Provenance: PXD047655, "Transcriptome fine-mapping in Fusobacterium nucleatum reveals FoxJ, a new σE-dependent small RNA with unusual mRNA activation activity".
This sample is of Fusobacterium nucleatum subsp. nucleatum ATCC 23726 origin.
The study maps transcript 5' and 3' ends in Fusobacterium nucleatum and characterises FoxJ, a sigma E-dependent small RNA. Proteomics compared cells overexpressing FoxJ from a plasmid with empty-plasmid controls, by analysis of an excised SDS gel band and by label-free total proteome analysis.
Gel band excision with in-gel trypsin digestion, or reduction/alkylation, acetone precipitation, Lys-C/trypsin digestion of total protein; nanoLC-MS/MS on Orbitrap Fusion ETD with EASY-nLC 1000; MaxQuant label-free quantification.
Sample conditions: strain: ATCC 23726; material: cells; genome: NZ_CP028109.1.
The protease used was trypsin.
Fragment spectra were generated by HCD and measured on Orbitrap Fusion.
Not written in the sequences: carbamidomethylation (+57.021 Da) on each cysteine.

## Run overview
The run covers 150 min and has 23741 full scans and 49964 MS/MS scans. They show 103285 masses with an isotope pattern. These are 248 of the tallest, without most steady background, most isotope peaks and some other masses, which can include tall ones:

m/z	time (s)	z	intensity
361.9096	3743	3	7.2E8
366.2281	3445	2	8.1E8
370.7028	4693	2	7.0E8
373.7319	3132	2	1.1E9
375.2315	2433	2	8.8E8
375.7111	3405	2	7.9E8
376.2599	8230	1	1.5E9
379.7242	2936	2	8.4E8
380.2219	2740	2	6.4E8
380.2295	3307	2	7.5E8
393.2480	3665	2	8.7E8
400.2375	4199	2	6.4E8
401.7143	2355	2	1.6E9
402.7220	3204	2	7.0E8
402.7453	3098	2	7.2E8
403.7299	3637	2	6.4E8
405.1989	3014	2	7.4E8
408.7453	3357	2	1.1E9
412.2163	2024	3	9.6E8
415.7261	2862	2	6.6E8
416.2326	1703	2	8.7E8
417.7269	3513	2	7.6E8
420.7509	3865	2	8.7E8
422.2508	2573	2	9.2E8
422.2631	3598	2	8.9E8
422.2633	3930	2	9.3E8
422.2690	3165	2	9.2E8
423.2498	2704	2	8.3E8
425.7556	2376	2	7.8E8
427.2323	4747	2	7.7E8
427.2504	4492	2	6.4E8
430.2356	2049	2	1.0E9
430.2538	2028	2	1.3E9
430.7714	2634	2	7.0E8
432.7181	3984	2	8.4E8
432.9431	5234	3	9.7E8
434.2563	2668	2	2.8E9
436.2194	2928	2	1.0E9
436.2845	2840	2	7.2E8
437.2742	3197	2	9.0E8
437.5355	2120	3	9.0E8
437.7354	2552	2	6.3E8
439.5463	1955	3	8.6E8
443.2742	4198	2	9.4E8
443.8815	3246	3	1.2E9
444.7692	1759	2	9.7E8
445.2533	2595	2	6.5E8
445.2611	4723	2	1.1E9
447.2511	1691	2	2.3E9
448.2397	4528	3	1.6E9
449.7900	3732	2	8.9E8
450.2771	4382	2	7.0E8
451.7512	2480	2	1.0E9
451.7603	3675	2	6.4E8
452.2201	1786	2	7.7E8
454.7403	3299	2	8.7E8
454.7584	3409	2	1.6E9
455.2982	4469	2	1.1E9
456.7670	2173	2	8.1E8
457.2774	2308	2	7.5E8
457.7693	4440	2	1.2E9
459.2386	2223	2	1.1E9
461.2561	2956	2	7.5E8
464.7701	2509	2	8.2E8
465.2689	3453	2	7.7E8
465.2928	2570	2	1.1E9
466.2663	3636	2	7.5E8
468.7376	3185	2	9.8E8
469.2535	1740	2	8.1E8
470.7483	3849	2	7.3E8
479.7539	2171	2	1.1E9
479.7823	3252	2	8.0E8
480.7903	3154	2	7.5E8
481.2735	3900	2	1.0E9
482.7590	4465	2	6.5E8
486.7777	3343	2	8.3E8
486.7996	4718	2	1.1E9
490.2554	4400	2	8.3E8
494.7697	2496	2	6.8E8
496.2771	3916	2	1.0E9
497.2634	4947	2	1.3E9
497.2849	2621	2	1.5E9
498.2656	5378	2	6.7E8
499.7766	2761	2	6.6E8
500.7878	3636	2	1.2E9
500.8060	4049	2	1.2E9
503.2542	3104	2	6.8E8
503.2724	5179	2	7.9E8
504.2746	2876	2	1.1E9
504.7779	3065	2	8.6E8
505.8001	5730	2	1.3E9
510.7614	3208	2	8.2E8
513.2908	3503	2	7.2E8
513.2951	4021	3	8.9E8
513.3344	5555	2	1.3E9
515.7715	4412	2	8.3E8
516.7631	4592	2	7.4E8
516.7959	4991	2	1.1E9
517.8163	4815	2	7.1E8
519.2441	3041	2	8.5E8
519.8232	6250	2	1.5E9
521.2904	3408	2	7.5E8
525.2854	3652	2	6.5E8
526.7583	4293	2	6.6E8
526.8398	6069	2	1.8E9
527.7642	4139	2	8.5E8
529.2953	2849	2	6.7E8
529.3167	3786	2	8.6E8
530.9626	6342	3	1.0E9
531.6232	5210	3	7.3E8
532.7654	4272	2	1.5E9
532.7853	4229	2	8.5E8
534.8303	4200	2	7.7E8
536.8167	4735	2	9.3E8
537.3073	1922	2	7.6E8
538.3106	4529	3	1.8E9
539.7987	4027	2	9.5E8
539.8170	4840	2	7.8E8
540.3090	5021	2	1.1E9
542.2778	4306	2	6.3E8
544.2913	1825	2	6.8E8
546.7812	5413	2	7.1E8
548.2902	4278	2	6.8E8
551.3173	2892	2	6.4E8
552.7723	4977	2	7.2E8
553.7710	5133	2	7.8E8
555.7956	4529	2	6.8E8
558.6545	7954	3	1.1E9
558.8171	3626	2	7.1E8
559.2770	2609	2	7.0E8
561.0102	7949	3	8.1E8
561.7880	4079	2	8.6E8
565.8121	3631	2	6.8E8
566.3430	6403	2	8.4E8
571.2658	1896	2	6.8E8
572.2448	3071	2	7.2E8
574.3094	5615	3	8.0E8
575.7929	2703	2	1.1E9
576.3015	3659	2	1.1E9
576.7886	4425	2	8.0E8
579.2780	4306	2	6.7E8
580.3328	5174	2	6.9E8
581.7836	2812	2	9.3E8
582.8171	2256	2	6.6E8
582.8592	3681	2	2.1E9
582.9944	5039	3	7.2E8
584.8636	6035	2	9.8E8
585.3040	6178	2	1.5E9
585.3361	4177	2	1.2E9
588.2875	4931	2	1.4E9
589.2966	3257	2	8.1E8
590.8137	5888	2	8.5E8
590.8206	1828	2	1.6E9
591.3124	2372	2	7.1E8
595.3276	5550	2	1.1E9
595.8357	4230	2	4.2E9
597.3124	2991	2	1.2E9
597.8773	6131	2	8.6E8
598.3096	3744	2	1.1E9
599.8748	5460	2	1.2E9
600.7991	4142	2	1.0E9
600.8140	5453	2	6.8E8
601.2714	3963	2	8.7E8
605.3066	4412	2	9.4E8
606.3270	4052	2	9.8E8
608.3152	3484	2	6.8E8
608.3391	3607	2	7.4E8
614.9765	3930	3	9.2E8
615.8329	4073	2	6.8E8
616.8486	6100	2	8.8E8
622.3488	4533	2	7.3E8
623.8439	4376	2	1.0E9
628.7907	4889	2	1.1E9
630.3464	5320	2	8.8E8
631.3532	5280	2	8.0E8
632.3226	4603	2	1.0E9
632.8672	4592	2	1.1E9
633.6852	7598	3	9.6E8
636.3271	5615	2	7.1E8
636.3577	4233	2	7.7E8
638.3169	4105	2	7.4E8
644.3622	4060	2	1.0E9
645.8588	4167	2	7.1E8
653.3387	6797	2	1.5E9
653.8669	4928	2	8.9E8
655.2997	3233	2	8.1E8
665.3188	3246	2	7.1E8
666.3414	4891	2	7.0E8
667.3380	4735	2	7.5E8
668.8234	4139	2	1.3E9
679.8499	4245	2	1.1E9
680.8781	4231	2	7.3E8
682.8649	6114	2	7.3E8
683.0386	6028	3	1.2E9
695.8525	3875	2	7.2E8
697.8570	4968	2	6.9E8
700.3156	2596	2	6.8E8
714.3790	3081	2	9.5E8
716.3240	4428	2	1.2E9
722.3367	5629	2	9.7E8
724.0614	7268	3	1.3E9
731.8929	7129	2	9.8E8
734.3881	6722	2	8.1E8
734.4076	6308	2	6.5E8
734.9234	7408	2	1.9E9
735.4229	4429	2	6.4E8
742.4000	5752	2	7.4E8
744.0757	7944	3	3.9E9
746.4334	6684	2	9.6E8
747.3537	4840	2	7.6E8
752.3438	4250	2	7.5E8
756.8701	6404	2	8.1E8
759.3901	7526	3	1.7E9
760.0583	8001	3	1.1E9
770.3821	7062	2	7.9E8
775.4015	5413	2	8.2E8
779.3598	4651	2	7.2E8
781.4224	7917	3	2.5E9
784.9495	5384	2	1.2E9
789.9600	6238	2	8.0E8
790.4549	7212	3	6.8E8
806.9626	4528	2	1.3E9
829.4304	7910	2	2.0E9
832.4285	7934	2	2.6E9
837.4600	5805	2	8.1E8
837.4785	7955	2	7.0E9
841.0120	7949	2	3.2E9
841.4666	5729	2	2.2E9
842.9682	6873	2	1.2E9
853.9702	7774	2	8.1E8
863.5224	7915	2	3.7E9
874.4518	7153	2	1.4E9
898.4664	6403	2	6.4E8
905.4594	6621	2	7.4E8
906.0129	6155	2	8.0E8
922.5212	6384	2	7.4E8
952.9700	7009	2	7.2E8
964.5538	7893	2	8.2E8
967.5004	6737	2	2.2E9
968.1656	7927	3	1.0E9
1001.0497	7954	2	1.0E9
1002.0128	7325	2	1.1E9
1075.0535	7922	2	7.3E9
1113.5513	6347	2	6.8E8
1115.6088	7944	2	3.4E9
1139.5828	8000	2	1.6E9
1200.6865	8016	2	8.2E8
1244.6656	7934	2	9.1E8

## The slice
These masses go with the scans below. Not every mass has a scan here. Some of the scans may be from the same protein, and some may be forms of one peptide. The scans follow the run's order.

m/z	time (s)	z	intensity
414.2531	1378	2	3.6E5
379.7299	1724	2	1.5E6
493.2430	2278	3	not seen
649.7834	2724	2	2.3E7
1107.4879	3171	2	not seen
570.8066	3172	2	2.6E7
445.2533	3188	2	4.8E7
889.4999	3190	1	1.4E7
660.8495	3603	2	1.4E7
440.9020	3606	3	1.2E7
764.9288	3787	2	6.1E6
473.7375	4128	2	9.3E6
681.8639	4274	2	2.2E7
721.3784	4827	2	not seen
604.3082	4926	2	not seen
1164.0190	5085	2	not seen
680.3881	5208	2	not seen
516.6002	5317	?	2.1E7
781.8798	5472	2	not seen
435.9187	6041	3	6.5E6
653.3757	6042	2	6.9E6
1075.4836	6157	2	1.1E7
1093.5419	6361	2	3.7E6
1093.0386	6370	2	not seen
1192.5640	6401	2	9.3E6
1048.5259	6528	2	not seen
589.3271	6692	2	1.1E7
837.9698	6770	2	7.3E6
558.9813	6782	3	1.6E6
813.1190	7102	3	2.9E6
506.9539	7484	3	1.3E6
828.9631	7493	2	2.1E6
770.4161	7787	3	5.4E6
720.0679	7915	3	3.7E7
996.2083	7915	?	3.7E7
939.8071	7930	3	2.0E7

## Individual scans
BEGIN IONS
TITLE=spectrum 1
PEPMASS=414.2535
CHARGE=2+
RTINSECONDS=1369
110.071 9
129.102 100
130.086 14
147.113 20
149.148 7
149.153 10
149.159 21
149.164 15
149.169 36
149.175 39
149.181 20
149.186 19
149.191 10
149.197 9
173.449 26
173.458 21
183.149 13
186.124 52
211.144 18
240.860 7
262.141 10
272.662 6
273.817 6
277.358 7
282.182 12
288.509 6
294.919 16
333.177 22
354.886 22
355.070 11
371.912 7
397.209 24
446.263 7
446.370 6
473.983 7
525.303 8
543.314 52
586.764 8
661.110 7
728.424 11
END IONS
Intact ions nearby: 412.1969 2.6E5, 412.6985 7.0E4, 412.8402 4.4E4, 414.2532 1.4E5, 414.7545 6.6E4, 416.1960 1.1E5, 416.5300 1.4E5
Annotation: 147.113 y1 +K, 262.141 y2 +D, 333.177 y3 +A, 446.263 y4 +L, 543.314 y5 +P, 728.424 y7 +GK, 130.086 y1-17, 525.303 y5-18, 129.102 a2, 282.182 PLA internal, 397.209 PLAD internal
Proposed peptide: VGKPLADK, fairly confident
Protein: DNA-binding protein HU 1 (hupA, D5RAC4)

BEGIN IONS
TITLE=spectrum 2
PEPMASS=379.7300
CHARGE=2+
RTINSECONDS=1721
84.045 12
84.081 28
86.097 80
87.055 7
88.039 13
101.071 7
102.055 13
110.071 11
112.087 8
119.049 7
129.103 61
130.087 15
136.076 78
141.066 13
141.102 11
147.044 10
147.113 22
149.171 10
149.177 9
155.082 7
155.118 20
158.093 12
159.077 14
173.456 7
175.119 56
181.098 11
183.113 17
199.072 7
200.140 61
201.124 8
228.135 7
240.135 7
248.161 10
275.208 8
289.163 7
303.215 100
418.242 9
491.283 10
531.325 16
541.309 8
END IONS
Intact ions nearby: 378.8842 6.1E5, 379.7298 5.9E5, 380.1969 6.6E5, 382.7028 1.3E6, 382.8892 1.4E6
Annotation: 147.113 y1 +K, 531.325 y5, 228.135 b3 +VAG, 541.309 b6 +QKG, 129.103 y1-18, 130.087 y1-17, 201.124 y2-17, 200.140 a3, 84.045 immonium Q-17, 84.081 immonium K-17, 101.071 immonium Q
Proposed peptide: VAGQKGAK, doubtful
Protein: DNA-binding protein HU 1 (hupA, D5RAC4), if the peptide is right

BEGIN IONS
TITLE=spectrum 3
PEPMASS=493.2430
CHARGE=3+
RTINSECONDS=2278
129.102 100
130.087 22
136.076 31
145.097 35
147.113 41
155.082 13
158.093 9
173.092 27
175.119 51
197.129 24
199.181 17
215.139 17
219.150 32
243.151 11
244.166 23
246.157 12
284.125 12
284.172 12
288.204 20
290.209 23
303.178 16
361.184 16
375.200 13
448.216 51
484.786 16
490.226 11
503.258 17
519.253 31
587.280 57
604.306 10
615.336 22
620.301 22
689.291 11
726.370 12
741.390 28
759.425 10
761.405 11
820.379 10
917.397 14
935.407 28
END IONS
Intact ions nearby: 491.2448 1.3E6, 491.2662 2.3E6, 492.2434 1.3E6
Annotation: 175.119 y1 +R, 361.184 y3 +GE, 448.216 y4 +S, 519.253 y5 +A, 620.301 y6 +T, 820.379 y8 +AE, 935.407 y9 +N[+0.9840], 173.092 b2 +AT, 158.093 y1-17, 917.397 y9-18, 155.082 b2-18, 284.125 b3-18, 145.097 a2
Proposed peptide: ATELKN[+0.9840]AETASGER, confident
Protein: C-type lysozyme inhibitor domain-containing protein (HMPREF0397_2051, D5RFR6)

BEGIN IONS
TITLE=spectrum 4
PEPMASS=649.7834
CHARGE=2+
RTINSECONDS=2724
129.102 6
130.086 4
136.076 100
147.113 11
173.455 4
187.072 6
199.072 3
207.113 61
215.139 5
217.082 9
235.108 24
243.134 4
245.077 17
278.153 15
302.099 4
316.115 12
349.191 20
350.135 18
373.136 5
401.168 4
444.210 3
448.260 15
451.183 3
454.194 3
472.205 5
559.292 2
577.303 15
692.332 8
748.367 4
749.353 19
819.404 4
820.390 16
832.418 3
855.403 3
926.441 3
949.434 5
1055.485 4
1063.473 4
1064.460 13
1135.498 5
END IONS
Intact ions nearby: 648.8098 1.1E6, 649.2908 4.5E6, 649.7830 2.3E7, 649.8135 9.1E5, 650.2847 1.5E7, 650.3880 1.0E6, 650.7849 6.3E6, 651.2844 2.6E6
Annotation: 147.113 y1 +K, 278.153 y2 +M, 349.191 y3 +A, 448.260 y4 +V, 577.303 y5 +E, 692.332 y6 +N[+0.9840], 749.353 y7 +G, 820.390 y8 +A, 949.434 y9 +E, 1064.460 y10 +D, 1135.498 y11 +A, 235.108 b2 +YA, 350.135 b3 +D, 129.102 y1-18, 130.086 y1-17, 559.292 y5-18, 207.113 a2, 187.072 AD internal, 217.082 DE-28 internal, 245.077 DE internal, 302.099 GN[+0.9840]E internal, 316.115 ADE internal, 373.136 DEAG internal, 401.168 GN[+0.9840]EV internal, 136.076 immonium Y
Proposed peptide: YADEAGN[+0.9840]EVAMK, confident
Protein: C-type lysozyme inhibitor domain-containing protein (HMPREF0397_2051, D5RFR6)

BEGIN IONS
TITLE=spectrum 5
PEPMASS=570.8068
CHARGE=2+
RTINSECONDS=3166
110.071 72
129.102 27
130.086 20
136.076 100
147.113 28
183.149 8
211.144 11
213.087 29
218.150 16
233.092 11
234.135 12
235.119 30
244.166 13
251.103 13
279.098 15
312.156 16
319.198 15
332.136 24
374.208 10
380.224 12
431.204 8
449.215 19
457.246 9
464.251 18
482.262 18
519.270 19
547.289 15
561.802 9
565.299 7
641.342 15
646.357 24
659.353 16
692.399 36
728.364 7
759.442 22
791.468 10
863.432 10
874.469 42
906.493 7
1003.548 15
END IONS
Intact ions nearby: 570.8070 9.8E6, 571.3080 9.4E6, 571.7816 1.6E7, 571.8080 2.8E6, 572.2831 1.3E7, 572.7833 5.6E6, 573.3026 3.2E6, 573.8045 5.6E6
Annotation: 147.113 y1 +K, 218.150 y2 +A, 319.198 y3 +T, 482.262 y4 +Y, 692.399 y6 +PI, 791.468 y7 +V, 906.493 y8 +D, 1003.548 y9 +P, 235.119 b2 +HP, 449.215 b4 +DV, 659.353 b6 +PI, 129.102 y1-18, 130.086 y1-17, 464.251 y4-18, 332.136 b3-18, 431.204 b4-18, 641.342 b6-18, 561.802 prec-18^2+, 183.149 PI-28 internal, 211.144 PI internal, 213.087 PD internal, 312.156 PDV internal, 374.208 PIY internal, 110.071 immonium H, 136.076 immonium Y
Proposed peptide: HPDVPIYTAK, confident
Protein: Uracil phosphoribosyltransferase (upp, Q8RG35)

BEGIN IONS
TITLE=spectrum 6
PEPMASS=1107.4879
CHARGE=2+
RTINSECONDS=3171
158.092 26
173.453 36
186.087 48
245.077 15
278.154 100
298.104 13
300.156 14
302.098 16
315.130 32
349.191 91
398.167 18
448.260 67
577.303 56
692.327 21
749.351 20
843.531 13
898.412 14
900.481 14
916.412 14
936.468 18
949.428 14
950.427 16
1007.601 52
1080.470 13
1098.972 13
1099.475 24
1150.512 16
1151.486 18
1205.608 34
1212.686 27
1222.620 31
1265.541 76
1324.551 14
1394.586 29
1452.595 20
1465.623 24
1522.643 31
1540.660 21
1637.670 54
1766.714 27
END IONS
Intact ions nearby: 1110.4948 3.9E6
Compared with scan 4, this peptide measures about 915.41 Da heavier. Recurring here: that scan's y2, y3, y4, y5, y6, y7 and y9. Moved by the same mass: that scan's b2 to 1150.512 (b11 here), b3 to 1265.541 (b12 here).
Annotation: 278.154 y2 +MK, 349.191 y3 +A, 448.260 y4 +V, 577.303 y5 +E, 692.327 y6 +N[+0.9840], 749.351 y7 +G, 949.428 y9 +EA, 950.427 y18^2+, 186.087 b2 +NA, 315.130 b3 +E, 916.412 b9, 1150.512 b11 +YA, 1265.541 b12 +D, 1394.586 b13 +E, 1465.623 b14 +A, 1522.643 b15 +G, 1637.670 b16 +N[+0.9840], 1766.714 b17 +E, 298.104 b3-17, 398.167 b4-18, 158.092 a2, 1098.972 prec-17^2+, 245.077 DE internal, 300.156 EVA internal, 302.098 GN[+0.9840]E internal, 1099.475 prec-17^2+ 13C
Proposed peptide: NAETASGERYADEAGN[+0.9840]EVAMK, confident
Protein: C-type lysozyme inhibitor domain-containing protein (HMPREF0397_2051, D5RFR6)

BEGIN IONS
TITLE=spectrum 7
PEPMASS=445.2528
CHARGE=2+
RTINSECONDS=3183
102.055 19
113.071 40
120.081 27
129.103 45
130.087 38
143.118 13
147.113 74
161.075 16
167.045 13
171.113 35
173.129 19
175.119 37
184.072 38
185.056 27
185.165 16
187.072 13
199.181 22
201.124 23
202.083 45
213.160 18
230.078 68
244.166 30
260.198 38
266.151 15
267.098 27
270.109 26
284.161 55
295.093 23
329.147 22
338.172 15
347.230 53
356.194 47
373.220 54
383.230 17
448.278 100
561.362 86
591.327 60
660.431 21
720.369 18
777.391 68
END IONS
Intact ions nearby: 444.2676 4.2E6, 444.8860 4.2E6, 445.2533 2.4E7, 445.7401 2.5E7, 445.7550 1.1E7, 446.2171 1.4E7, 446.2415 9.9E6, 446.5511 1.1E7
Annotation: 147.113 y1 +K, 260.198 y2 +I, 347.230 y3 +S, 448.278 y4 +T, 561.362 y5 +I, 660.431 y6 +V, 230.078 b2 +ND, 329.147 b3 +V, 129.103 y1-18, 130.087 y1-17, 202.083 a2
Proposed peptide: NDVITSIK, confident
Protein: Uncharacterized protein (HMPREF0397_1010, D5RCS5)

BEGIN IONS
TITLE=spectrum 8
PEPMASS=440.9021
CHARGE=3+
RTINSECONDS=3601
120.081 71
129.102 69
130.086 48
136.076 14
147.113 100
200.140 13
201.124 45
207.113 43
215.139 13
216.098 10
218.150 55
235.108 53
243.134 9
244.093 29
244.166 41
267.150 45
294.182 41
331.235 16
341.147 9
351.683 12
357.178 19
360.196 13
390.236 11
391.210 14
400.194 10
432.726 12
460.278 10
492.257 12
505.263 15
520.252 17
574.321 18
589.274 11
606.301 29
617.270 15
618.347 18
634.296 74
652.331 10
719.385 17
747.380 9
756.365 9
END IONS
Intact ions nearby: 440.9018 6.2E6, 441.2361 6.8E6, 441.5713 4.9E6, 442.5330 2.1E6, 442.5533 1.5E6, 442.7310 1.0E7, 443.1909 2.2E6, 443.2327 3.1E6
Annotation: 147.113 y1 +K, 218.150 y2 +A, 331.235 y3 +I, 460.278 y4 +E, 574.321 y5 +N, 235.108 b2 +SF, 391.210 b3 +R, 520.252 b4 +E, 634.296 b5 +N, 747.380 b6 +L, 129.102 y1-18, 130.086 y1-17, 200.140 y2-18, 201.124 y2-17, 617.270 b5-17, 207.113 a2, 492.257 a4, 606.301 a5, 719.385 a6, 215.139 EI-28 internal, 216.098 EN-28 internal, 243.134 EI internal, 244.093 EN internal, 357.178 ENL internal, 400.194 REN internal, 120.081 immonium F
Proposed peptide: SFRENLNEIAK, confident
Protein: Uracil phosphoribosyltransferase (upp, Q8RG35)

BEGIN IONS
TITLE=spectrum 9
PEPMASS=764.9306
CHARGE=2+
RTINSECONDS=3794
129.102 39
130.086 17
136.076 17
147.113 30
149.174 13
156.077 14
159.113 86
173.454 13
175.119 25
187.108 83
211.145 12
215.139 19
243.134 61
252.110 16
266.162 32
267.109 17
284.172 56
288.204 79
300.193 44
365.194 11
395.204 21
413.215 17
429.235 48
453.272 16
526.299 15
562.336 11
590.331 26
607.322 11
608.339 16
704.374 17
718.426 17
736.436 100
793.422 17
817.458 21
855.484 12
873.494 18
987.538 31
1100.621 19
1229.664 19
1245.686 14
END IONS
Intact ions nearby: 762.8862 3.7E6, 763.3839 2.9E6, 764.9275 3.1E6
Annotation: 147.113 y1 +K, 284.172 y2 +H, 413.215 y3 +E, 526.299 y4 +I, 736.436 y6 +PL, 873.494 y7 +H, 987.538 y8 +N, 1100.621 y9 +I, 1229.664 y10 +E, 187.108 b2 +SV, 300.193 b3 +I, 429.235 b4 +E, 793.422 b7 +INH, 1245.686 b11, 129.102 y1-18, 130.086 y1-17, 266.162 y2-18, 395.204 y3-18, 718.426 y6-18, 855.484 y7-18, 159.113 a2, 211.145 PL internal, 215.139 IE-28 internal, 243.134 IE internal, 252.110 NH internal, 267.109 EH internal, 365.194 INH internal, 453.272 PLIE internal, 590.331 PLIEH internal
Proposed peptide: SVIEINHPLIEHK, confident
Protein: Uracil phosphoribosyltransferase (upp, Q8RG35)

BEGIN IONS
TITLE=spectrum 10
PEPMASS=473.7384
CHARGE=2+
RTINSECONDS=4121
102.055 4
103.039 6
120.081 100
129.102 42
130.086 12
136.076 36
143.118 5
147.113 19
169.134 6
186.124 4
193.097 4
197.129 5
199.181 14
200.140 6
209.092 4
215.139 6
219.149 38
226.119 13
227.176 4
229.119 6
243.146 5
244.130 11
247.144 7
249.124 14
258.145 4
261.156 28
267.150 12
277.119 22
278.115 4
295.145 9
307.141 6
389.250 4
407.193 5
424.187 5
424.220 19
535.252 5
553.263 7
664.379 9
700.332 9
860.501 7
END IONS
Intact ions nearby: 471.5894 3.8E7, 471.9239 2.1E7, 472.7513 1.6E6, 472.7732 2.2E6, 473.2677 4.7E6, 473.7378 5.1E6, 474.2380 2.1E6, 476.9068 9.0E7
Annotation: 147.113 y1 +K, 261.156 y2 +N, 424.220 y3 +Y, 553.263 y4 +E, 700.332 y5 +F, 247.144 b2 +VF, 129.102 y1-18, 130.086 y1-17, 243.146 y2-18, 244.130 y2-17, 407.193 y3-17, 535.252 y4-18, 219.149 a2, 249.124 FE-28 internal, 267.150 FF-28 internal, 277.119 FE internal, 278.115 YN internal, 295.145 FF internal, 424.187 FFE internal, 102.055 immonium E, 120.081 immonium F, 136.076 immonium Y
Proposed peptide: VFFEYNK, confident
Protein: Glycoprotein (HMPREF0397_0485, D5RBA0)

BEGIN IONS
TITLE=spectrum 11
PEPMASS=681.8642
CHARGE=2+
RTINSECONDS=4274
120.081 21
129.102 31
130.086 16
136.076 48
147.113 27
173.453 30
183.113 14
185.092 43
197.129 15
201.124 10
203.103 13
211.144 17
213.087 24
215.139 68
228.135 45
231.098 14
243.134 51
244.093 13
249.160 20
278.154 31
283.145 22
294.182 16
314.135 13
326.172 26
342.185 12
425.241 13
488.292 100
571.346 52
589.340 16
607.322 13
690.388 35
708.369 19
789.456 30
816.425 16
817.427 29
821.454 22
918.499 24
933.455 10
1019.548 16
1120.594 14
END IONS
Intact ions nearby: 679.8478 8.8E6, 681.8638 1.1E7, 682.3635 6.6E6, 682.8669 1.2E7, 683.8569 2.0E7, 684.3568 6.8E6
Annotation: 147.113 y1 +K, 278.154 y2 +M, 488.292 y4 +PL, 589.340 y5 +T, 690.388 y6 +T, 789.456 y7 +V, 918.499 y8 +E, 1019.548 y9 +T, 1120.594 y10 +T, 243.134 b2 +LE, 129.102 y1-18, 130.086 y1-17, 326.172 b3-18, 215.139 a2, 183.113 VT-18 internal, 185.092 TT-18 internal, 201.124 VT internal, 203.103 TT internal, 211.144 PL internal, 213.087 ET-18 internal, 231.098 ET internal, 342.185 PLM internal
Proposed peptide: LETTEVTTPLMK, confident
Protein: Uracil phosphoribosyltransferase (upp, Q8RG35)

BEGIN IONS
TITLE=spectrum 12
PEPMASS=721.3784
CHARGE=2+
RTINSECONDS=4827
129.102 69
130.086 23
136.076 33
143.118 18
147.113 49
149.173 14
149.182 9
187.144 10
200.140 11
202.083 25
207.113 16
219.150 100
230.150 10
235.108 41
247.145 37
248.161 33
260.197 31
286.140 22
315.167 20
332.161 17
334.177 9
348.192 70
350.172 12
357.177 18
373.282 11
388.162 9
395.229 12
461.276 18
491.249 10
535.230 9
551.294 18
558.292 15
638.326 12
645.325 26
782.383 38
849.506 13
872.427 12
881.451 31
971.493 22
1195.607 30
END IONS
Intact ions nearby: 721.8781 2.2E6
Annotation: 147.113 y1 +K, 248.161 y2 +T, 395.229 y3 +F, 558.292 y4 +Y, 645.325 y5 +S, 782.383 y6 +H, 881.451 y7 +V, 1195.607 y10 +SNI, 247.145 b2 +FV, 334.177 b3 +S, 129.102 y1-18, 130.086 y1-17, 230.150 y2-18, 219.150 a2, 202.083 SN internal, 315.167 SNI internal, 388.162 HSY internal, 535.230 HSYF internal, 136.076 immonium Y
Proposed peptide: FVSNIVHSYFTK, confident
Protein: Glycoprotein (HMPREF0397_0485, D5RBA0)

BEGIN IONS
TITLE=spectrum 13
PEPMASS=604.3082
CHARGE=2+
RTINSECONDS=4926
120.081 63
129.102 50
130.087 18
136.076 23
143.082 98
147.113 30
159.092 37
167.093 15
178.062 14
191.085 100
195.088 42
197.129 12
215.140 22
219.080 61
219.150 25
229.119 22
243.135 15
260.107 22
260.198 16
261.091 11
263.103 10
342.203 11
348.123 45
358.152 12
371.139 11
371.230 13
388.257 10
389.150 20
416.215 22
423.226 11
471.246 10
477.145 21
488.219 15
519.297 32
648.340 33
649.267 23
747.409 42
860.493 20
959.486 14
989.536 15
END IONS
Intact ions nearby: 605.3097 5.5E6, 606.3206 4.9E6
Annotation: 147.113 y1 +K, 260.198 y2 +I, 388.257 y3 +Q, 519.297 y4 +M, 648.340 y5 +E, 747.409 y6 +V, 860.493 y7 +I, 989.536 y8 +E, 219.080 b2 +SM, 348.123 b3 +E, 129.102 y1-18, 130.087 y1-17, 371.230 y3-17, 191.085 a2, 215.140 EI-28 internal, 229.119 VE internal, 243.135 EI internal, 260.107 MQ internal, 261.091 ME internal, 342.203 EIV internal, 371.139 EMQ-18 internal, 389.150 EMQ internal, 471.246 EIVE internal, 488.219 VEMQ internal
Proposed peptide: SMEIVEMQIK, confident
Protein: Alanine racemase domain protein (HMPREF0397_0197, D5RAG2)

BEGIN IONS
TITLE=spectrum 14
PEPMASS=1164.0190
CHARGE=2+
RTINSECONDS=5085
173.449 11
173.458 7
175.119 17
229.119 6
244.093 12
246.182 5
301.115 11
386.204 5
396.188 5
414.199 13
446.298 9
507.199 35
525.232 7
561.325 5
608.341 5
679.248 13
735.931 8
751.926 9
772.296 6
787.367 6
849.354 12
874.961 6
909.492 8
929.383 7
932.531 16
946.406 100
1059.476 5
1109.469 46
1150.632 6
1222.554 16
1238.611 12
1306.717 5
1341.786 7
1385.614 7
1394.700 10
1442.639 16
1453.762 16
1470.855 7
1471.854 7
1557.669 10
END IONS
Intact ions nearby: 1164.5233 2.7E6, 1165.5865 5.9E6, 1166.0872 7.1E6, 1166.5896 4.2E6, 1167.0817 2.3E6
Annotation: 175.119 y1 +R, 507.199 y4 +CGD, 679.248 y6 +GD, 849.354 y8 +GL, 946.406 y9 +P, 1109.469 y10 +Y, 1222.554 y11 +I, 1385.614 y12 +Y, 1442.639 y13 +G, 1557.669 y14 +N[+0.9840], 229.119 b2 +ID, 414.199 b4 +QG, 929.383 y9-17, 396.188 b4-18, 386.204 a4, 244.093 DQ internal, 301.115 DQG internal
Proposed peptide: IDQGLNEN[+0.9840]GYIYPGLGDCGDR, confident
Protein: Uracil phosphoribosyltransferase (upp, Q8RG35)

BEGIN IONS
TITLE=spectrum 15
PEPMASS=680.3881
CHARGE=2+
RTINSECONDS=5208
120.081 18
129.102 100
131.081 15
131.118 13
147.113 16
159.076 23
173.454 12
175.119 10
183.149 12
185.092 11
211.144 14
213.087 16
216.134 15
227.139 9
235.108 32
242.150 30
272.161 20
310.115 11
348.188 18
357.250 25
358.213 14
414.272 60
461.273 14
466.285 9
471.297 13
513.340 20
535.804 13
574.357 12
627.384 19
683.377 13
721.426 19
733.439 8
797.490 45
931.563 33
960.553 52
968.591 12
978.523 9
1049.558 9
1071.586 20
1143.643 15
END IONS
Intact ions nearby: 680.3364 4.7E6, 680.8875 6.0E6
Annotation: 147.113 y1 +K, 357.250 y3 +PL, 414.272 y4 +G, 513.340 y5 +V, 627.384 y6 +N, 797.490 y8 +GL, 960.553 y9 +Y, 159.076 b2 +SA, 272.161 b3 +L, 129.102 y1-18, 1071.586 y10-17, 131.081 a2
Proposed peptide: SALQYGLNVGPLK, confident
Protein: Uncharacterized protein (HMPREF0397_1010, D5RCS5)
Probably mixed in: SKPDPLFLIGSGK, 2+, precursor 679.89. Ions: 216.134 b2, 348.188 y4, 461.273 y5, 574.357 y6, 721.426 y7, 931.563 y9, 1143.643 y11

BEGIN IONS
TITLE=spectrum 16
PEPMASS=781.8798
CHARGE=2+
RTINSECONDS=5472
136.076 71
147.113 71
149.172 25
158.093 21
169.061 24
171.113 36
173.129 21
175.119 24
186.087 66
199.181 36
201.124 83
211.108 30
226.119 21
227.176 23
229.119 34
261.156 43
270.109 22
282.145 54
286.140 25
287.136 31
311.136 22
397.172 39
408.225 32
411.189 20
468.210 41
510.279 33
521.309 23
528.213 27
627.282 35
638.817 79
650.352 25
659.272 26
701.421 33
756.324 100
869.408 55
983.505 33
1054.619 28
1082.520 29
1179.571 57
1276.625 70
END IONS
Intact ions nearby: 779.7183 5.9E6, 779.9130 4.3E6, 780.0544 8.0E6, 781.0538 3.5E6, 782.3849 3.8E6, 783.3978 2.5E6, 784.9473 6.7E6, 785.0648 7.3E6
Annotation: 147.113 y1 +K, 261.156 y2 +N, 408.225 y3 +F, 521.309 y4 +I, 650.352 y5 +E, 1082.520 y9, 1179.571 y10 +P, 1276.625 y11 +P, 638.817 y11^2+, 186.087 b2 +NA, 287.136 b3 +T, 169.061 b2-17, 270.109 b3-17, 158.093 a2, 282.145 PPS internal, 397.172 PPSD internal, 528.213 PPSDM internal, 627.282 PPSDMV internal, 659.272 PSDMVE internal
Proposed peptide: NATPPSDMVEIFNK, confident
Protein: Glycoprotein (HMPREF0397_0485, D5RBA0)

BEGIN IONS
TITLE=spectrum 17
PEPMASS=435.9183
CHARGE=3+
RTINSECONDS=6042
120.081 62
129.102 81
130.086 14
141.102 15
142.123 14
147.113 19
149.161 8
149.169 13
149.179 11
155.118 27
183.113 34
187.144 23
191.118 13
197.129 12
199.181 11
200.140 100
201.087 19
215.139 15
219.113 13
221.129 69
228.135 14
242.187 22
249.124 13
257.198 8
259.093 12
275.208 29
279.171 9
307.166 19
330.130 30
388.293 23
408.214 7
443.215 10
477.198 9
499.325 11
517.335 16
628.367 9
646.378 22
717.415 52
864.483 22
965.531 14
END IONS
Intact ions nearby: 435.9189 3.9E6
Annotation: 147.113 y1 +K, 275.208 y2 +K, 388.293 y3 +L, 517.335 y4 +E, 646.378 y5 +E, 717.415 y6 +A, 864.483 y7 +F, 965.531 y8 +T, 228.135 b2 +NL, 129.102 y1-18, 130.086 y1-17, 257.198 y2-18, 499.325 y4-18, 628.367 y5-18, 200.140 a2, 187.144 LT-28 internal, 191.118 FA-28 internal, 197.129 LT-18 internal, 201.087 AE internal, 215.139 LT internal, 219.113 FA internal, 221.129 TF-28 internal, 242.187 LK internal, 249.124 TF internal, 259.093 EE internal, 330.130 AEE internal, 443.215 AEEL internal, 477.198 FAEE internal, 120.081 immonium F
Proposed peptide: NLLTFAEELKK, confident
Protein: Alanine racemase domain protein (HMPREF0397_0197, D5RAG2)

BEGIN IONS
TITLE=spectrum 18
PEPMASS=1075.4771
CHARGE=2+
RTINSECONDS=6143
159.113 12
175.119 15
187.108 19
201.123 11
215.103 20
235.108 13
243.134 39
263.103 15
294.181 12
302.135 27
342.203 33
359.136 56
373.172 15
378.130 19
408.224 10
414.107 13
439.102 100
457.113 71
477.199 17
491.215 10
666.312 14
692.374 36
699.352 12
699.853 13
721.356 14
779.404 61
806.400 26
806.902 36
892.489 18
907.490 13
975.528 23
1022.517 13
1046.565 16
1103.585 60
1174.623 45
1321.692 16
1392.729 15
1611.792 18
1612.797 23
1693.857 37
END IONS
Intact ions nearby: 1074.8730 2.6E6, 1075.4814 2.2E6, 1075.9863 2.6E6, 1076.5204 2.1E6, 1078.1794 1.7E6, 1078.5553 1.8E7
Annotation: no assignments
Proposed peptide: no peptide assigned

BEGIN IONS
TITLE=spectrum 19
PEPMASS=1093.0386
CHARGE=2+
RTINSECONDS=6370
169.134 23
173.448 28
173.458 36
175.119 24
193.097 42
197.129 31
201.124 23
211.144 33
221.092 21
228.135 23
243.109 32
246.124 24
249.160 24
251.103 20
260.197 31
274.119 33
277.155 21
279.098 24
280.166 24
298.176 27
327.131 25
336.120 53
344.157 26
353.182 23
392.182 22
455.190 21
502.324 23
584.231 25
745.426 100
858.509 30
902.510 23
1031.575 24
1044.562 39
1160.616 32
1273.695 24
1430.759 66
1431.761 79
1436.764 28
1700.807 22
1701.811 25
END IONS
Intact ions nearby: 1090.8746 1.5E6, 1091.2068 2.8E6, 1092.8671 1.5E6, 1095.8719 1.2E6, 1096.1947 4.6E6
Annotation: 260.197 y2 +LK, 502.324 y4 +LE, 1031.575 y9, 1160.616 y10 +E, 1273.695 y11 +I, 1436.764 y12 +Y, 327.131 b3-18, 455.190 b4-18, 584.231 b5-18
Proposed peptide: ETNQEFYIENSTNLLELK, fairly confident
Protein: Glycoprotein (HMPREF0397_0485, D5RBA0)

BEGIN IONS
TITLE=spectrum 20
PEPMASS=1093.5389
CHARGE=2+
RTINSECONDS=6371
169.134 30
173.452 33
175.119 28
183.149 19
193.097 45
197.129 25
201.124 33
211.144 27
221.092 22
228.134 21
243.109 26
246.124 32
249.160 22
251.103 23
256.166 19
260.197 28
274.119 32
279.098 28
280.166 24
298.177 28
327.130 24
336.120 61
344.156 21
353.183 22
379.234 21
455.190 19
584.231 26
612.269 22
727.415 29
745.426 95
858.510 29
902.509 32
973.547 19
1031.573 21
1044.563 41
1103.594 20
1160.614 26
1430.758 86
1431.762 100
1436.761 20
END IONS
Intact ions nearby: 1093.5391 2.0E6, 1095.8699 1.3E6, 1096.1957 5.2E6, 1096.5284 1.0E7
Annotation: 260.197 y2 +LK, 1031.573 y9, 1160.614 y10 +E, 1436.761 y12 +YI, 327.130 b3-18, 455.190 b4-18, 584.231 b5-18
Proposed peptide: ETNQEFYIENSTNLLELK with an M+1 precursor, tentative
Protein: Glycoprotein (HMPREF0397_0485, D5RBA0), if the peptide is right

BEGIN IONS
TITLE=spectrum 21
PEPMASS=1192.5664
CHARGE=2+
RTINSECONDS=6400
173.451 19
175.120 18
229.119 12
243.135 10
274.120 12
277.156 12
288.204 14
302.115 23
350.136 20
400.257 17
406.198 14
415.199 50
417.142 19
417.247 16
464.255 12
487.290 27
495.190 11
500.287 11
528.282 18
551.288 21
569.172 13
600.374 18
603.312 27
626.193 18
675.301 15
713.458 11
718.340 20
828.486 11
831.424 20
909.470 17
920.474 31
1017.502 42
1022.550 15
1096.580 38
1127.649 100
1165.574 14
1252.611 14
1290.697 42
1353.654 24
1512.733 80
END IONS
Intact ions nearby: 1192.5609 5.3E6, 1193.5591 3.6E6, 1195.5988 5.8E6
Annotation: 920.474 y8, 1165.574 y11 +GST, 1252.611 y12 +S, 1353.654 y13 +T, 350.136 b3 +EGY, 495.190 b4-18
Proposed peptide: EGYYLEYITSGSTPTFEEAVK, fairly confident
Protein: Alanine racemase domain protein (HMPREF0397_0197, D5RAG2)

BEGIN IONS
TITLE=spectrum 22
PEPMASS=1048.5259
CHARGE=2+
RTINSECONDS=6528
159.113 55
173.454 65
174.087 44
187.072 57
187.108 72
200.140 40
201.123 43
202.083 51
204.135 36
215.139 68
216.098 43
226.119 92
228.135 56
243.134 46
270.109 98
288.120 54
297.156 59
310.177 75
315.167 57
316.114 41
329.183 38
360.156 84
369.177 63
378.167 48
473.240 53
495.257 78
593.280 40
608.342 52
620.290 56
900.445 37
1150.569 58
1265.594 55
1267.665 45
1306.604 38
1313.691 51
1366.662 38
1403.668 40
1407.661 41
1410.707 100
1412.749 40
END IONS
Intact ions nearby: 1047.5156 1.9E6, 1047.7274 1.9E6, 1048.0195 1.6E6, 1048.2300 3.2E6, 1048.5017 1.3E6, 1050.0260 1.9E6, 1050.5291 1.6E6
Annotation: 204.135 y2 +GK, 620.290 y6, 1150.569 y12, 1265.594 y13 +D, 1407.661 y15 +AA, 378.167 b3 +EFT, 187.108 y2-17, 315.167 y3-18, 360.156 b3-18, 473.240 b4-18, 270.109 TDA-18 internal, 288.120 TDA internal, 316.114 DAE internal
Proposed peptide: EFTLVVAADGSTATLTDAEGK, fairly confident
Protein: C-type lysozyme inhibitor domain-containing protein (HMPREF0397_2051, D5RFR6)

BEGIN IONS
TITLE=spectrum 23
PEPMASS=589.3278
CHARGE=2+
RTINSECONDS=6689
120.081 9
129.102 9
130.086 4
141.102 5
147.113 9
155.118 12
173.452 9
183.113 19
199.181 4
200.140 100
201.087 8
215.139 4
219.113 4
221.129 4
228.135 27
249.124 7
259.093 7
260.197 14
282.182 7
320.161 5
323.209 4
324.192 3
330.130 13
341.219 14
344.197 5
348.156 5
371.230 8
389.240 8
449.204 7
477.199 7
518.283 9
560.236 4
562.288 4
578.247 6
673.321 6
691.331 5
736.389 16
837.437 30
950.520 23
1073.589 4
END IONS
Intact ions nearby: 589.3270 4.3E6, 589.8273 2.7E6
Against scan 17, this peptide measures about 128.09 Da lighter. The peaks in common include scan 17's b2 and y1. Shifted by that mass: scan 17's y3 to 260.197 (y2 here), y4 to 389.240 (y3 here), y5 to 518.283 (y4 here), y7 to 736.389 (y6 here), y8 to 837.437 (y7 here).
Annotation: 147.113 y1 +K, 260.197 y2 +L, 389.240 y3 +E, 518.283 y4 +E, 736.389 y6 +FA, 837.437 y7 +T, 950.520 y8 +L, 228.135 b2 +NL, 341.219 b3 +L, 129.102 y1-18, 130.086 y1-17, 371.230 y3-18, 323.209 b3-18, 324.192 b3-17, 200.140 a2, 201.087 AE internal, 215.139 LT internal, 219.113 FA internal, 221.129 TF-28 internal, 249.124 TF internal, 259.093 EE internal, 320.161 TFA internal, 330.130 AEE internal, 348.156 FAE internal, 449.204 TFAE internal, 477.199 FAEE internal, 120.081 immonium F
Proposed peptide: NLLTFAEELK, confident
Protein: Alanine racemase domain protein (HMPREF0397_0197, D5RAG2)

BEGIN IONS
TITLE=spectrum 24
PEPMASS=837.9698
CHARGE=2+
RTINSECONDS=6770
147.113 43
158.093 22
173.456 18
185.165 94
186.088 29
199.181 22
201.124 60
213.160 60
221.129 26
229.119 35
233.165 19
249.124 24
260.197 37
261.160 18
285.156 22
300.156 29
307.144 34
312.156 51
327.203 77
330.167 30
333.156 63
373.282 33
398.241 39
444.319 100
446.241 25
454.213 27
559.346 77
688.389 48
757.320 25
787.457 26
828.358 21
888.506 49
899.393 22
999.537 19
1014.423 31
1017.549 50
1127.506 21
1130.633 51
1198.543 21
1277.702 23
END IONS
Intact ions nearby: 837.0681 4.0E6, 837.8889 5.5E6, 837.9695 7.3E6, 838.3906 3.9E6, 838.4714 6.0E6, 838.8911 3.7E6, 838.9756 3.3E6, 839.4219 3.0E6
Annotation: 147.113 y1 +K, 260.197 y2 +L, 373.282 y3 +L, 444.319 y4 +A, 559.346 y5 +D, 688.389 y6 +E, 787.457 y7 +V, 888.506 y8 +T, 1017.549 y9 +E, 1130.633 y10 +L, 1277.702 y11 +F, 213.160 b2 +LV, 327.203 b3 +N, 398.241 b4 +A, 999.537 y9-18, 185.165 a2, 158.093 NA-28 internal, 186.088 NA internal, 201.124 TV internal, 229.119 VE internal, 233.165 FL-28 internal, 261.160 FL internal, 285.156 VNA internal, 300.156 DAL internal, 312.156 ETV-18 internal, 330.167 ETV internal, 333.156 NAF internal, 446.241 NAFL internal
Proposed peptide: LVNAFLETVEDALLK, confident
Protein: DNA-binding protein HU 1 (hupA, D5RAC4) (or a close relative)

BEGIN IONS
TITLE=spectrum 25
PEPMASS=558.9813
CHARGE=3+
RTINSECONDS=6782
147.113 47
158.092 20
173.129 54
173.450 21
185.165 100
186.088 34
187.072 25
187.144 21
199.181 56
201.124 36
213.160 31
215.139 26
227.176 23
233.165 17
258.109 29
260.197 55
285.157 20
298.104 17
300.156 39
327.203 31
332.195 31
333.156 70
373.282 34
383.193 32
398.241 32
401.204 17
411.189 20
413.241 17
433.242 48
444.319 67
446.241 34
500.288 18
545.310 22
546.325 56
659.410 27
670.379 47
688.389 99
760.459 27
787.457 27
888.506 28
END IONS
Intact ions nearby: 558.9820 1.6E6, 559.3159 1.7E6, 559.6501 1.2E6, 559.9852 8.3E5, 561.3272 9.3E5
Same neutral mass as scan 24, at another charge and at about the same time. Shared peaks include scan 24's b4, y1, y2, y3, y4, y6, y7 and y8.
Annotation: 147.113 y1 +K, 260.197 y2 +L, 373.282 y3 +L, 187.144 y3^2+, 444.319 y4 +A, 688.389 y6 +ED, 787.457 y7 +V, 888.506 y8 +T, 213.160 b2 +LV, 327.203 b3 +N, 398.241 b4 +A, 545.310 b5 +F, 670.379 y6-18, 185.165 a2, 158.092 NA-28 internal, 173.129 TV-28 internal, 186.088 NA internal, 187.072 DA internal, 199.181 LL-28 internal, 201.124 TV internal, 227.176 LL internal, 285.157 VNA internal, 300.156 DAL internal, 332.195 AFL internal, 333.156 NAF internal, 413.241 DALL internal, 446.241 NAFL internal
Proposed peptide: LVNAFLETVEDALLK, confident
Protein: DNA-binding protein HU 1 (hupA, D5RAC4) (or a close relative)

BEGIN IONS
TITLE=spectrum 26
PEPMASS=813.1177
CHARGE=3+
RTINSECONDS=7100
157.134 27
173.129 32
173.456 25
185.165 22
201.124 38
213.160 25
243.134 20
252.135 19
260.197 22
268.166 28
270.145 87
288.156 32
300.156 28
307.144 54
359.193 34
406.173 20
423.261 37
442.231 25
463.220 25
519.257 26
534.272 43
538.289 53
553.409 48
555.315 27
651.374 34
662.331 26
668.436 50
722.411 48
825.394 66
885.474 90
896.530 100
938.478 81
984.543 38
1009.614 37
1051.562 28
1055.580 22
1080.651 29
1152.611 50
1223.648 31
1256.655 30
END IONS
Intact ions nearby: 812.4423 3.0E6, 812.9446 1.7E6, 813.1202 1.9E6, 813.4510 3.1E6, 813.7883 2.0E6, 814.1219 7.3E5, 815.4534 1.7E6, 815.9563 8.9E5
Annotation: 260.197 y2 +LK, 423.261 y3 +Y, 538.289 y4 +D, 651.374 y5 +I, 722.411 y6 +A, 885.474 y7 +Y, 984.543 y8 +V, 1055.580 y9 +A, 1256.655 y12 +GGS, 553.409 b5, 668.436 b6 +D, 896.530 b8 +PM, 1009.614 b9 +L, 1080.651 b10 +A, 185.165 VI-28 internal, 213.160 VI internal, 300.156 AID internal, 463.220 YAID internal
Proposed peptide: KVILVDPMLATGGSAVYAIDYLK, confident
Protein: Uracil phosphoribosyltransferase (upp, Q8RG35)
Probably mixed in: ISSLATIIYQNICK, 2+, precursor 812.44. Ions: 201.124 b2, 288.156 b3, 307.144 y2, 534.272 y4, 662.331 y5, 825.394 y6, 938.478 y7, 1051.562 y8, 1152.611 y9, 1223.648 y10

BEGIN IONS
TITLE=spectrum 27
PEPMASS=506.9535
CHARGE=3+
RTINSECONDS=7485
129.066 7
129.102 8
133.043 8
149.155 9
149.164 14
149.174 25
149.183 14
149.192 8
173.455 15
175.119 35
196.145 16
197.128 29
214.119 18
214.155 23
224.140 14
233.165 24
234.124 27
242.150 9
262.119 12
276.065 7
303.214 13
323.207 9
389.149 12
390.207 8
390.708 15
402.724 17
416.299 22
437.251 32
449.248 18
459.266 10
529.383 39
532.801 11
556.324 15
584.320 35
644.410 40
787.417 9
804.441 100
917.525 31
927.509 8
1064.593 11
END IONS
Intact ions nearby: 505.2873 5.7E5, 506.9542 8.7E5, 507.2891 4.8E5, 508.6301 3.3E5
Annotation: 175.119 y1 +R, 303.214 y2 +K, 416.299 y3 +L, 529.383 y4 +L, 644.410 y5 +D, 804.441 y6 +C, 402.724 y6^2+, 917.525 y7 +L, 459.266 y7^2+, 1064.593 y8 +F, 532.801 y8^2+, 242.150 b2 +QL, 787.417 y6-17, 224.140 b2-18, 323.207 b3-18, 437.251 b4-18, 584.320 b5-18, 214.155 a2, 214.119 VN internal, 234.124 NF-28 internal, 262.119 NF internal, 276.065 CD internal, 389.149 LCD internal, 133.043 immonium C(cam)
Proposed peptide: QLVNFLCDLLKR, confident
Protein: Glycoprotein (HMPREF0397_0485, D5RBA0)

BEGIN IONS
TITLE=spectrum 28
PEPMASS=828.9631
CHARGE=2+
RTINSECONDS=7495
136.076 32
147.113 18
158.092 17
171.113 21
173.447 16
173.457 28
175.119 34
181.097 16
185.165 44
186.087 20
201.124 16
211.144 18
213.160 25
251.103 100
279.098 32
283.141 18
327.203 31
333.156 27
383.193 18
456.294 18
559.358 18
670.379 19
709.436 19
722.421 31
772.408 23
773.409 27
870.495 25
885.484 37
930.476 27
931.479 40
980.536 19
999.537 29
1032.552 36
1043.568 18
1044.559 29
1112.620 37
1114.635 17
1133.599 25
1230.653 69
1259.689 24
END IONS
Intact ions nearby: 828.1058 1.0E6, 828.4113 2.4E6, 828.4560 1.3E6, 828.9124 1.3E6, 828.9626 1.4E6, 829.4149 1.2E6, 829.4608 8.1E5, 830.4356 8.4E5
Against scan 25, the neutral mass is about 18.01 Da lighter. Shared peaks include scan 25's b2, b3 and y1. Shifted by that mass: scan 25's y6 to 670.379, y8 to 870.495.
Annotation: 147.113 y1 +K, 670.379 y6, 870.495 y8 +TV, 999.537 y9 +E, 1112.620 y10 +L, 1259.689 y11 +F, 213.160 b2 +LV, 327.203 b3 +N, 185.165 a2, 333.156 NAF internal
Proposed peptide: LVNAFLETVED[-18.0106]ALLK, tentative; alternatively LVNAFLETVE[-18.0106]DALLK, doubtful; alternatively LVNAFLET[-18.0106]VEDALLK, doubtful
Protein: DNA-binding protein HU 1 (hupA, D5RAC4) (or a close relative)

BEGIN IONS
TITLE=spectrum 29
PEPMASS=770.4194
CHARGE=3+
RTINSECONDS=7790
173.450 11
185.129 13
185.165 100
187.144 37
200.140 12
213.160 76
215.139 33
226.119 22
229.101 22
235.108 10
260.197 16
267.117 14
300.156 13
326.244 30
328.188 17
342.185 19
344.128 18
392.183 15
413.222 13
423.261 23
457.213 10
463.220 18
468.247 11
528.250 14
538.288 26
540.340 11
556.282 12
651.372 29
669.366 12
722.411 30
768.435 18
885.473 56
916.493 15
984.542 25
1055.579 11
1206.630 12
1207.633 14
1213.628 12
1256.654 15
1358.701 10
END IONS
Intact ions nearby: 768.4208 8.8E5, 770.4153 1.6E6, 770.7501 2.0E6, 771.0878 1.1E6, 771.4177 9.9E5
Relative to scan 26, the neutral mass is about 128.09 Da lighter. Shared peaks include that scan's y3, y4, y5, y6, y7, y8, y9 and y12. Moved by the same mass: scan 26's b6 to 540.340 (b5 here), b8 to 768.435 (b7 here).
Annotation: 260.197 y2 +LK, 423.261 y3 +Y, 538.288 y4 +D, 651.372 y5 +I, 722.411 y6 +A, 885.473 y7 +Y, 984.542 y8 +V, 1055.579 y9 +A, 1256.654 y12 +GGS, 213.160 b2 +VI, 326.244 b3 +L, 540.340 b5 +VD, 768.435 b7 +PM, 185.165 a2, 185.129 LA internal, 229.101 PM internal, 235.108 YA internal, 300.156 AID internal, 328.188 LVD internal, 342.185 PML internal, 344.128 DPM internal, 392.183 IDY internal, 413.222 PMLA internal, 457.213 DPML internal, 463.220 YAID internal
Proposed peptide: VILVDPMLATGGSAVYAIDYLK, confident
Protein: Uracil phosphoribosyltransferase (upp, Q8RG35)

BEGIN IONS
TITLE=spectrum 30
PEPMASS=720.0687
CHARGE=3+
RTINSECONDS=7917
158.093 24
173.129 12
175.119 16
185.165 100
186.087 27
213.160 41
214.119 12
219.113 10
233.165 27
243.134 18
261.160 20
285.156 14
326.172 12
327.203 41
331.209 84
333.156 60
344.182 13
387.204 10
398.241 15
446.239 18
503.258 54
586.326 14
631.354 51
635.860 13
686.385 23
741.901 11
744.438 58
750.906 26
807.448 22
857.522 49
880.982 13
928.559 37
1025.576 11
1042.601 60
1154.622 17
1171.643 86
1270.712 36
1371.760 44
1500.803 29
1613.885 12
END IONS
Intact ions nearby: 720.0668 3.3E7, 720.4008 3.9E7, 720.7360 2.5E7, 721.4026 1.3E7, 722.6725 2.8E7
Annotation: 175.119 y1 +R, 331.209 y3 +GV, 446.239 y4 +D, 503.258 y5 +G, 631.354 y6 +K, 744.438 y7 +L, 857.522 y8 +L, 928.559 y9 +A, 1042.601 y10 +N, 1171.643 y11 +E, 586.326 y11^2+, 1270.712 y12 +V, 635.860 y12^2+, 1371.760 y13 +T, 686.385 y13^2+, 1500.803 y14 +E, 750.906 y14^2+, 1613.885 y15 +L, 807.448 y15^2+, 880.982 y16^2+ +F, 213.160 b2 +LV, 327.203 b3 +N, 398.241 b4 +A, 158.093 y1-17, 1025.576 y10-17, 1154.622 y11-17, 741.901 y14-18^2+, 185.165 a2, 186.087 NA internal, 214.119 VN internal, 219.113 AF internal, 233.165 FL-28 internal, 243.134 LE internal, 261.160 FL internal, 285.156 VNA internal, 326.172 LET-18 internal, 333.156 NAF internal, 344.182 LET internal
Proposed peptide: LVNAFLETVENALLKGDGVR, confident
Protein: DNA-binding protein HU 1 (hupA, D5RAC4)

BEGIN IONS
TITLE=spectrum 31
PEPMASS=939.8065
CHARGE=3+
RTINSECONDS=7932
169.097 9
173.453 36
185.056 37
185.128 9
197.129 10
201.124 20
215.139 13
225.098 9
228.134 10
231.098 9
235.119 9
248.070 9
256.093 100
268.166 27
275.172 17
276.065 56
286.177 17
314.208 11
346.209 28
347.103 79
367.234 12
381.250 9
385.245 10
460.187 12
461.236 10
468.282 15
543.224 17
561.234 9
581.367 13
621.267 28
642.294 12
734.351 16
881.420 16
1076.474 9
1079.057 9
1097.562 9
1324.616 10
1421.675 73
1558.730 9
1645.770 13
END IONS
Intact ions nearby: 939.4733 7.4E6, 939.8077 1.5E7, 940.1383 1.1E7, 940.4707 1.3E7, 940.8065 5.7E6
Annotation: 275.172 y3 +GAK, 346.209 y4 +A, 461.236 y5 +D, 621.267 y6 +C, 734.351 y7 +I, 881.420 y8 +F, 1324.616 y12, 1421.675 y13 +P, 1558.730 y14 +H, 1645.770 y15 +S, 1079.057 y20^2+, 276.065 b2 +DC, 347.103 b3 +A, 460.187 b4 +L, 561.234 b5 +T, 201.124 y2-17, 543.224 b5-18, 642.294 b6-18, 248.070 a2, 185.128 AL internal, 197.129 LT-18 internal, 215.139 LT internal, 225.098 SH internal, 228.134 NL internal, 235.119 HP internal, 268.166 ALT-18 internal, 286.177 ALT internal, 314.208 LTV internal, 385.245 ALTV internal
Proposed peptide: DCALTVLATIISHPSENLFICDAGAK with an M+1 precursor, confident
Protein: Alanine racemase domain protein (HMPREF0397_0197, D5RAG2)

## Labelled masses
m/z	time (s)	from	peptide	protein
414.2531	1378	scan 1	VGKPLADK	hupA
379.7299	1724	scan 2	VAGQKGAK (only a guess)	hupA, if the peptide is right
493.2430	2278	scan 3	ATELKN[+0.9840]AETASGER	C-type lysozyme inhibitor domain-containing protein (D5RFR6)
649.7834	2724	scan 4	YADEAGN[+0.9840]EVAMK	C-type lysozyme inhibitor domain-containing protein (D5RFR6)
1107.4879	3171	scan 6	NAETASGERYADEAGN[+0.9840]EVAMK	C-type lysozyme inhibitor domain-containing protein (D5RFR6)
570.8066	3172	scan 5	HPDVPIYTAK	upp
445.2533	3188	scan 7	NDVITSIK	Uncharacterized protein (D5RCS5)
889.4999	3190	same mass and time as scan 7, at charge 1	NDVITSIK	Uncharacterized protein (D5RCS5)
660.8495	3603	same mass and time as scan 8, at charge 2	SFRENLNEIAK	upp
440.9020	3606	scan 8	SFRENLNEIAK	upp
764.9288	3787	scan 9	SVIEINHPLIEHK	upp
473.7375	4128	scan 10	VFFEYNK	Glycoprotein (D5RBA0)
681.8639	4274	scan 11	LETTEVTTPLMK	upp
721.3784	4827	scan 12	FVSNIVHSYFTK	Glycoprotein (D5RBA0)
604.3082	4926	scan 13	SMEIVEMQIK	Alanine racemase domain protein (D5RAG2)
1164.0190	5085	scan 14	IDQGLNEN[+0.9840]GYIYPGLGDCGDR	upp
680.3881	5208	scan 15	SALQYGLNVGPLK	Uncharacterized protein (D5RCS5)
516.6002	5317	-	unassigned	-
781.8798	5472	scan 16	NATPPSDMVEIFNK	Glycoprotein (D5RBA0)
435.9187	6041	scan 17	NLLTFAEELKK	Alanine racemase domain protein (D5RAG2)
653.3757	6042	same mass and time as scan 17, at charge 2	NLLTFAEELKK	Alanine racemase domain protein (D5RAG2)
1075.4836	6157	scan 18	unassigned	-
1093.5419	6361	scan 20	ETNQEFYIENSTNLLELK with an M+1 precursor (uncertain)	Glycoprotein (D5RBA0), if the peptide is right
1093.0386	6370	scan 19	ETNQEFYIENSTNLLELK	Glycoprotein (D5RBA0)
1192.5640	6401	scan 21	EGYYLEYITSGSTPTFEEAVK	Alanine racemase domain protein (D5RAG2)
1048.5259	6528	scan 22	EFTLVVAADGSTATLTDAEGK	C-type lysozyme inhibitor domain-containing protein (D5RFR6)
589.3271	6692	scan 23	NLLTFAEELK	Alanine racemase domain protein (D5RAG2)
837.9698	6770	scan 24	LVNAFLETVEDALLK	hupA (or a close relative)
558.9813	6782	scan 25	LVNAFLETVEDALLK	hupA (or a close relative)
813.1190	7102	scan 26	KVILVDPMLATGGSAVYAIDYLK	upp
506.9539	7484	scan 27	QLVNFLCDLLKR	Glycoprotein (D5RBA0)
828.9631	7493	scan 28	LVNAFLETVED[-18.0106]ALLK (site uncertain)	hupA (or a close relative)
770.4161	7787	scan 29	VILVDPMLATGGSAVYAIDYLK	upp
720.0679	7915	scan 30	LVNAFLETVENALLKGDGVR	hupA
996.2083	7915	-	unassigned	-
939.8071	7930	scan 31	DCALTVLATIISHPSENLFICDAGAK with an M+1 precursor	Alanine racemase domain protein (D5RAG2)

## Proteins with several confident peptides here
- Scans 1, 24, 25, 28 and 30: 3 peptides of DNA-binding protein HU 1 (hupA, D5RAC4). These scans cover residues 24-43 and 81-88 of its 102 residues. 1 of the peptides could also come from a close relative. Scan 2 may belong here too.
- Scans 3, 4, 6 and 22: 4 peptides of C-type lysozyme inhibitor domain-containing protein (HMPREF0397_2051, D5RFR6). These scans cover residues 64-110 of its 131 residues.
- Scans 5, 8, 9, 11, 14, 26 and 29: 7 peptides of Uracil phosphoribosyltransferase (upp, Q8RG35). These scans cover residues 2-14, 27-37, 49-60, 124-146 and 172-202 of its 207 residues.
- Scans 7 and 15: 2 peptides of Uncharacterized protein (HMPREF0397_1010, D5RCS5). These scans cover residues 46-53 and 116-128 of its 134 residues.
- Scans 10, 12, 16, 19 and 27: 5 peptides of Glycoprotein (HMPREF0397_0485, D5RBA0). These scans cover residues 4-10, 21-34, 61-72, 250-267 and 281-292 of its 309 residues. Scan 20 may belong here too.
- Scans 13, 17, 21, 23 and 31: 5 peptides of Alanine racemase domain protein (HMPREF0397_0197, D5RAG2). These scans cover residues 45-54, 146-156, 202-222 and 251-276 of its 369 residues.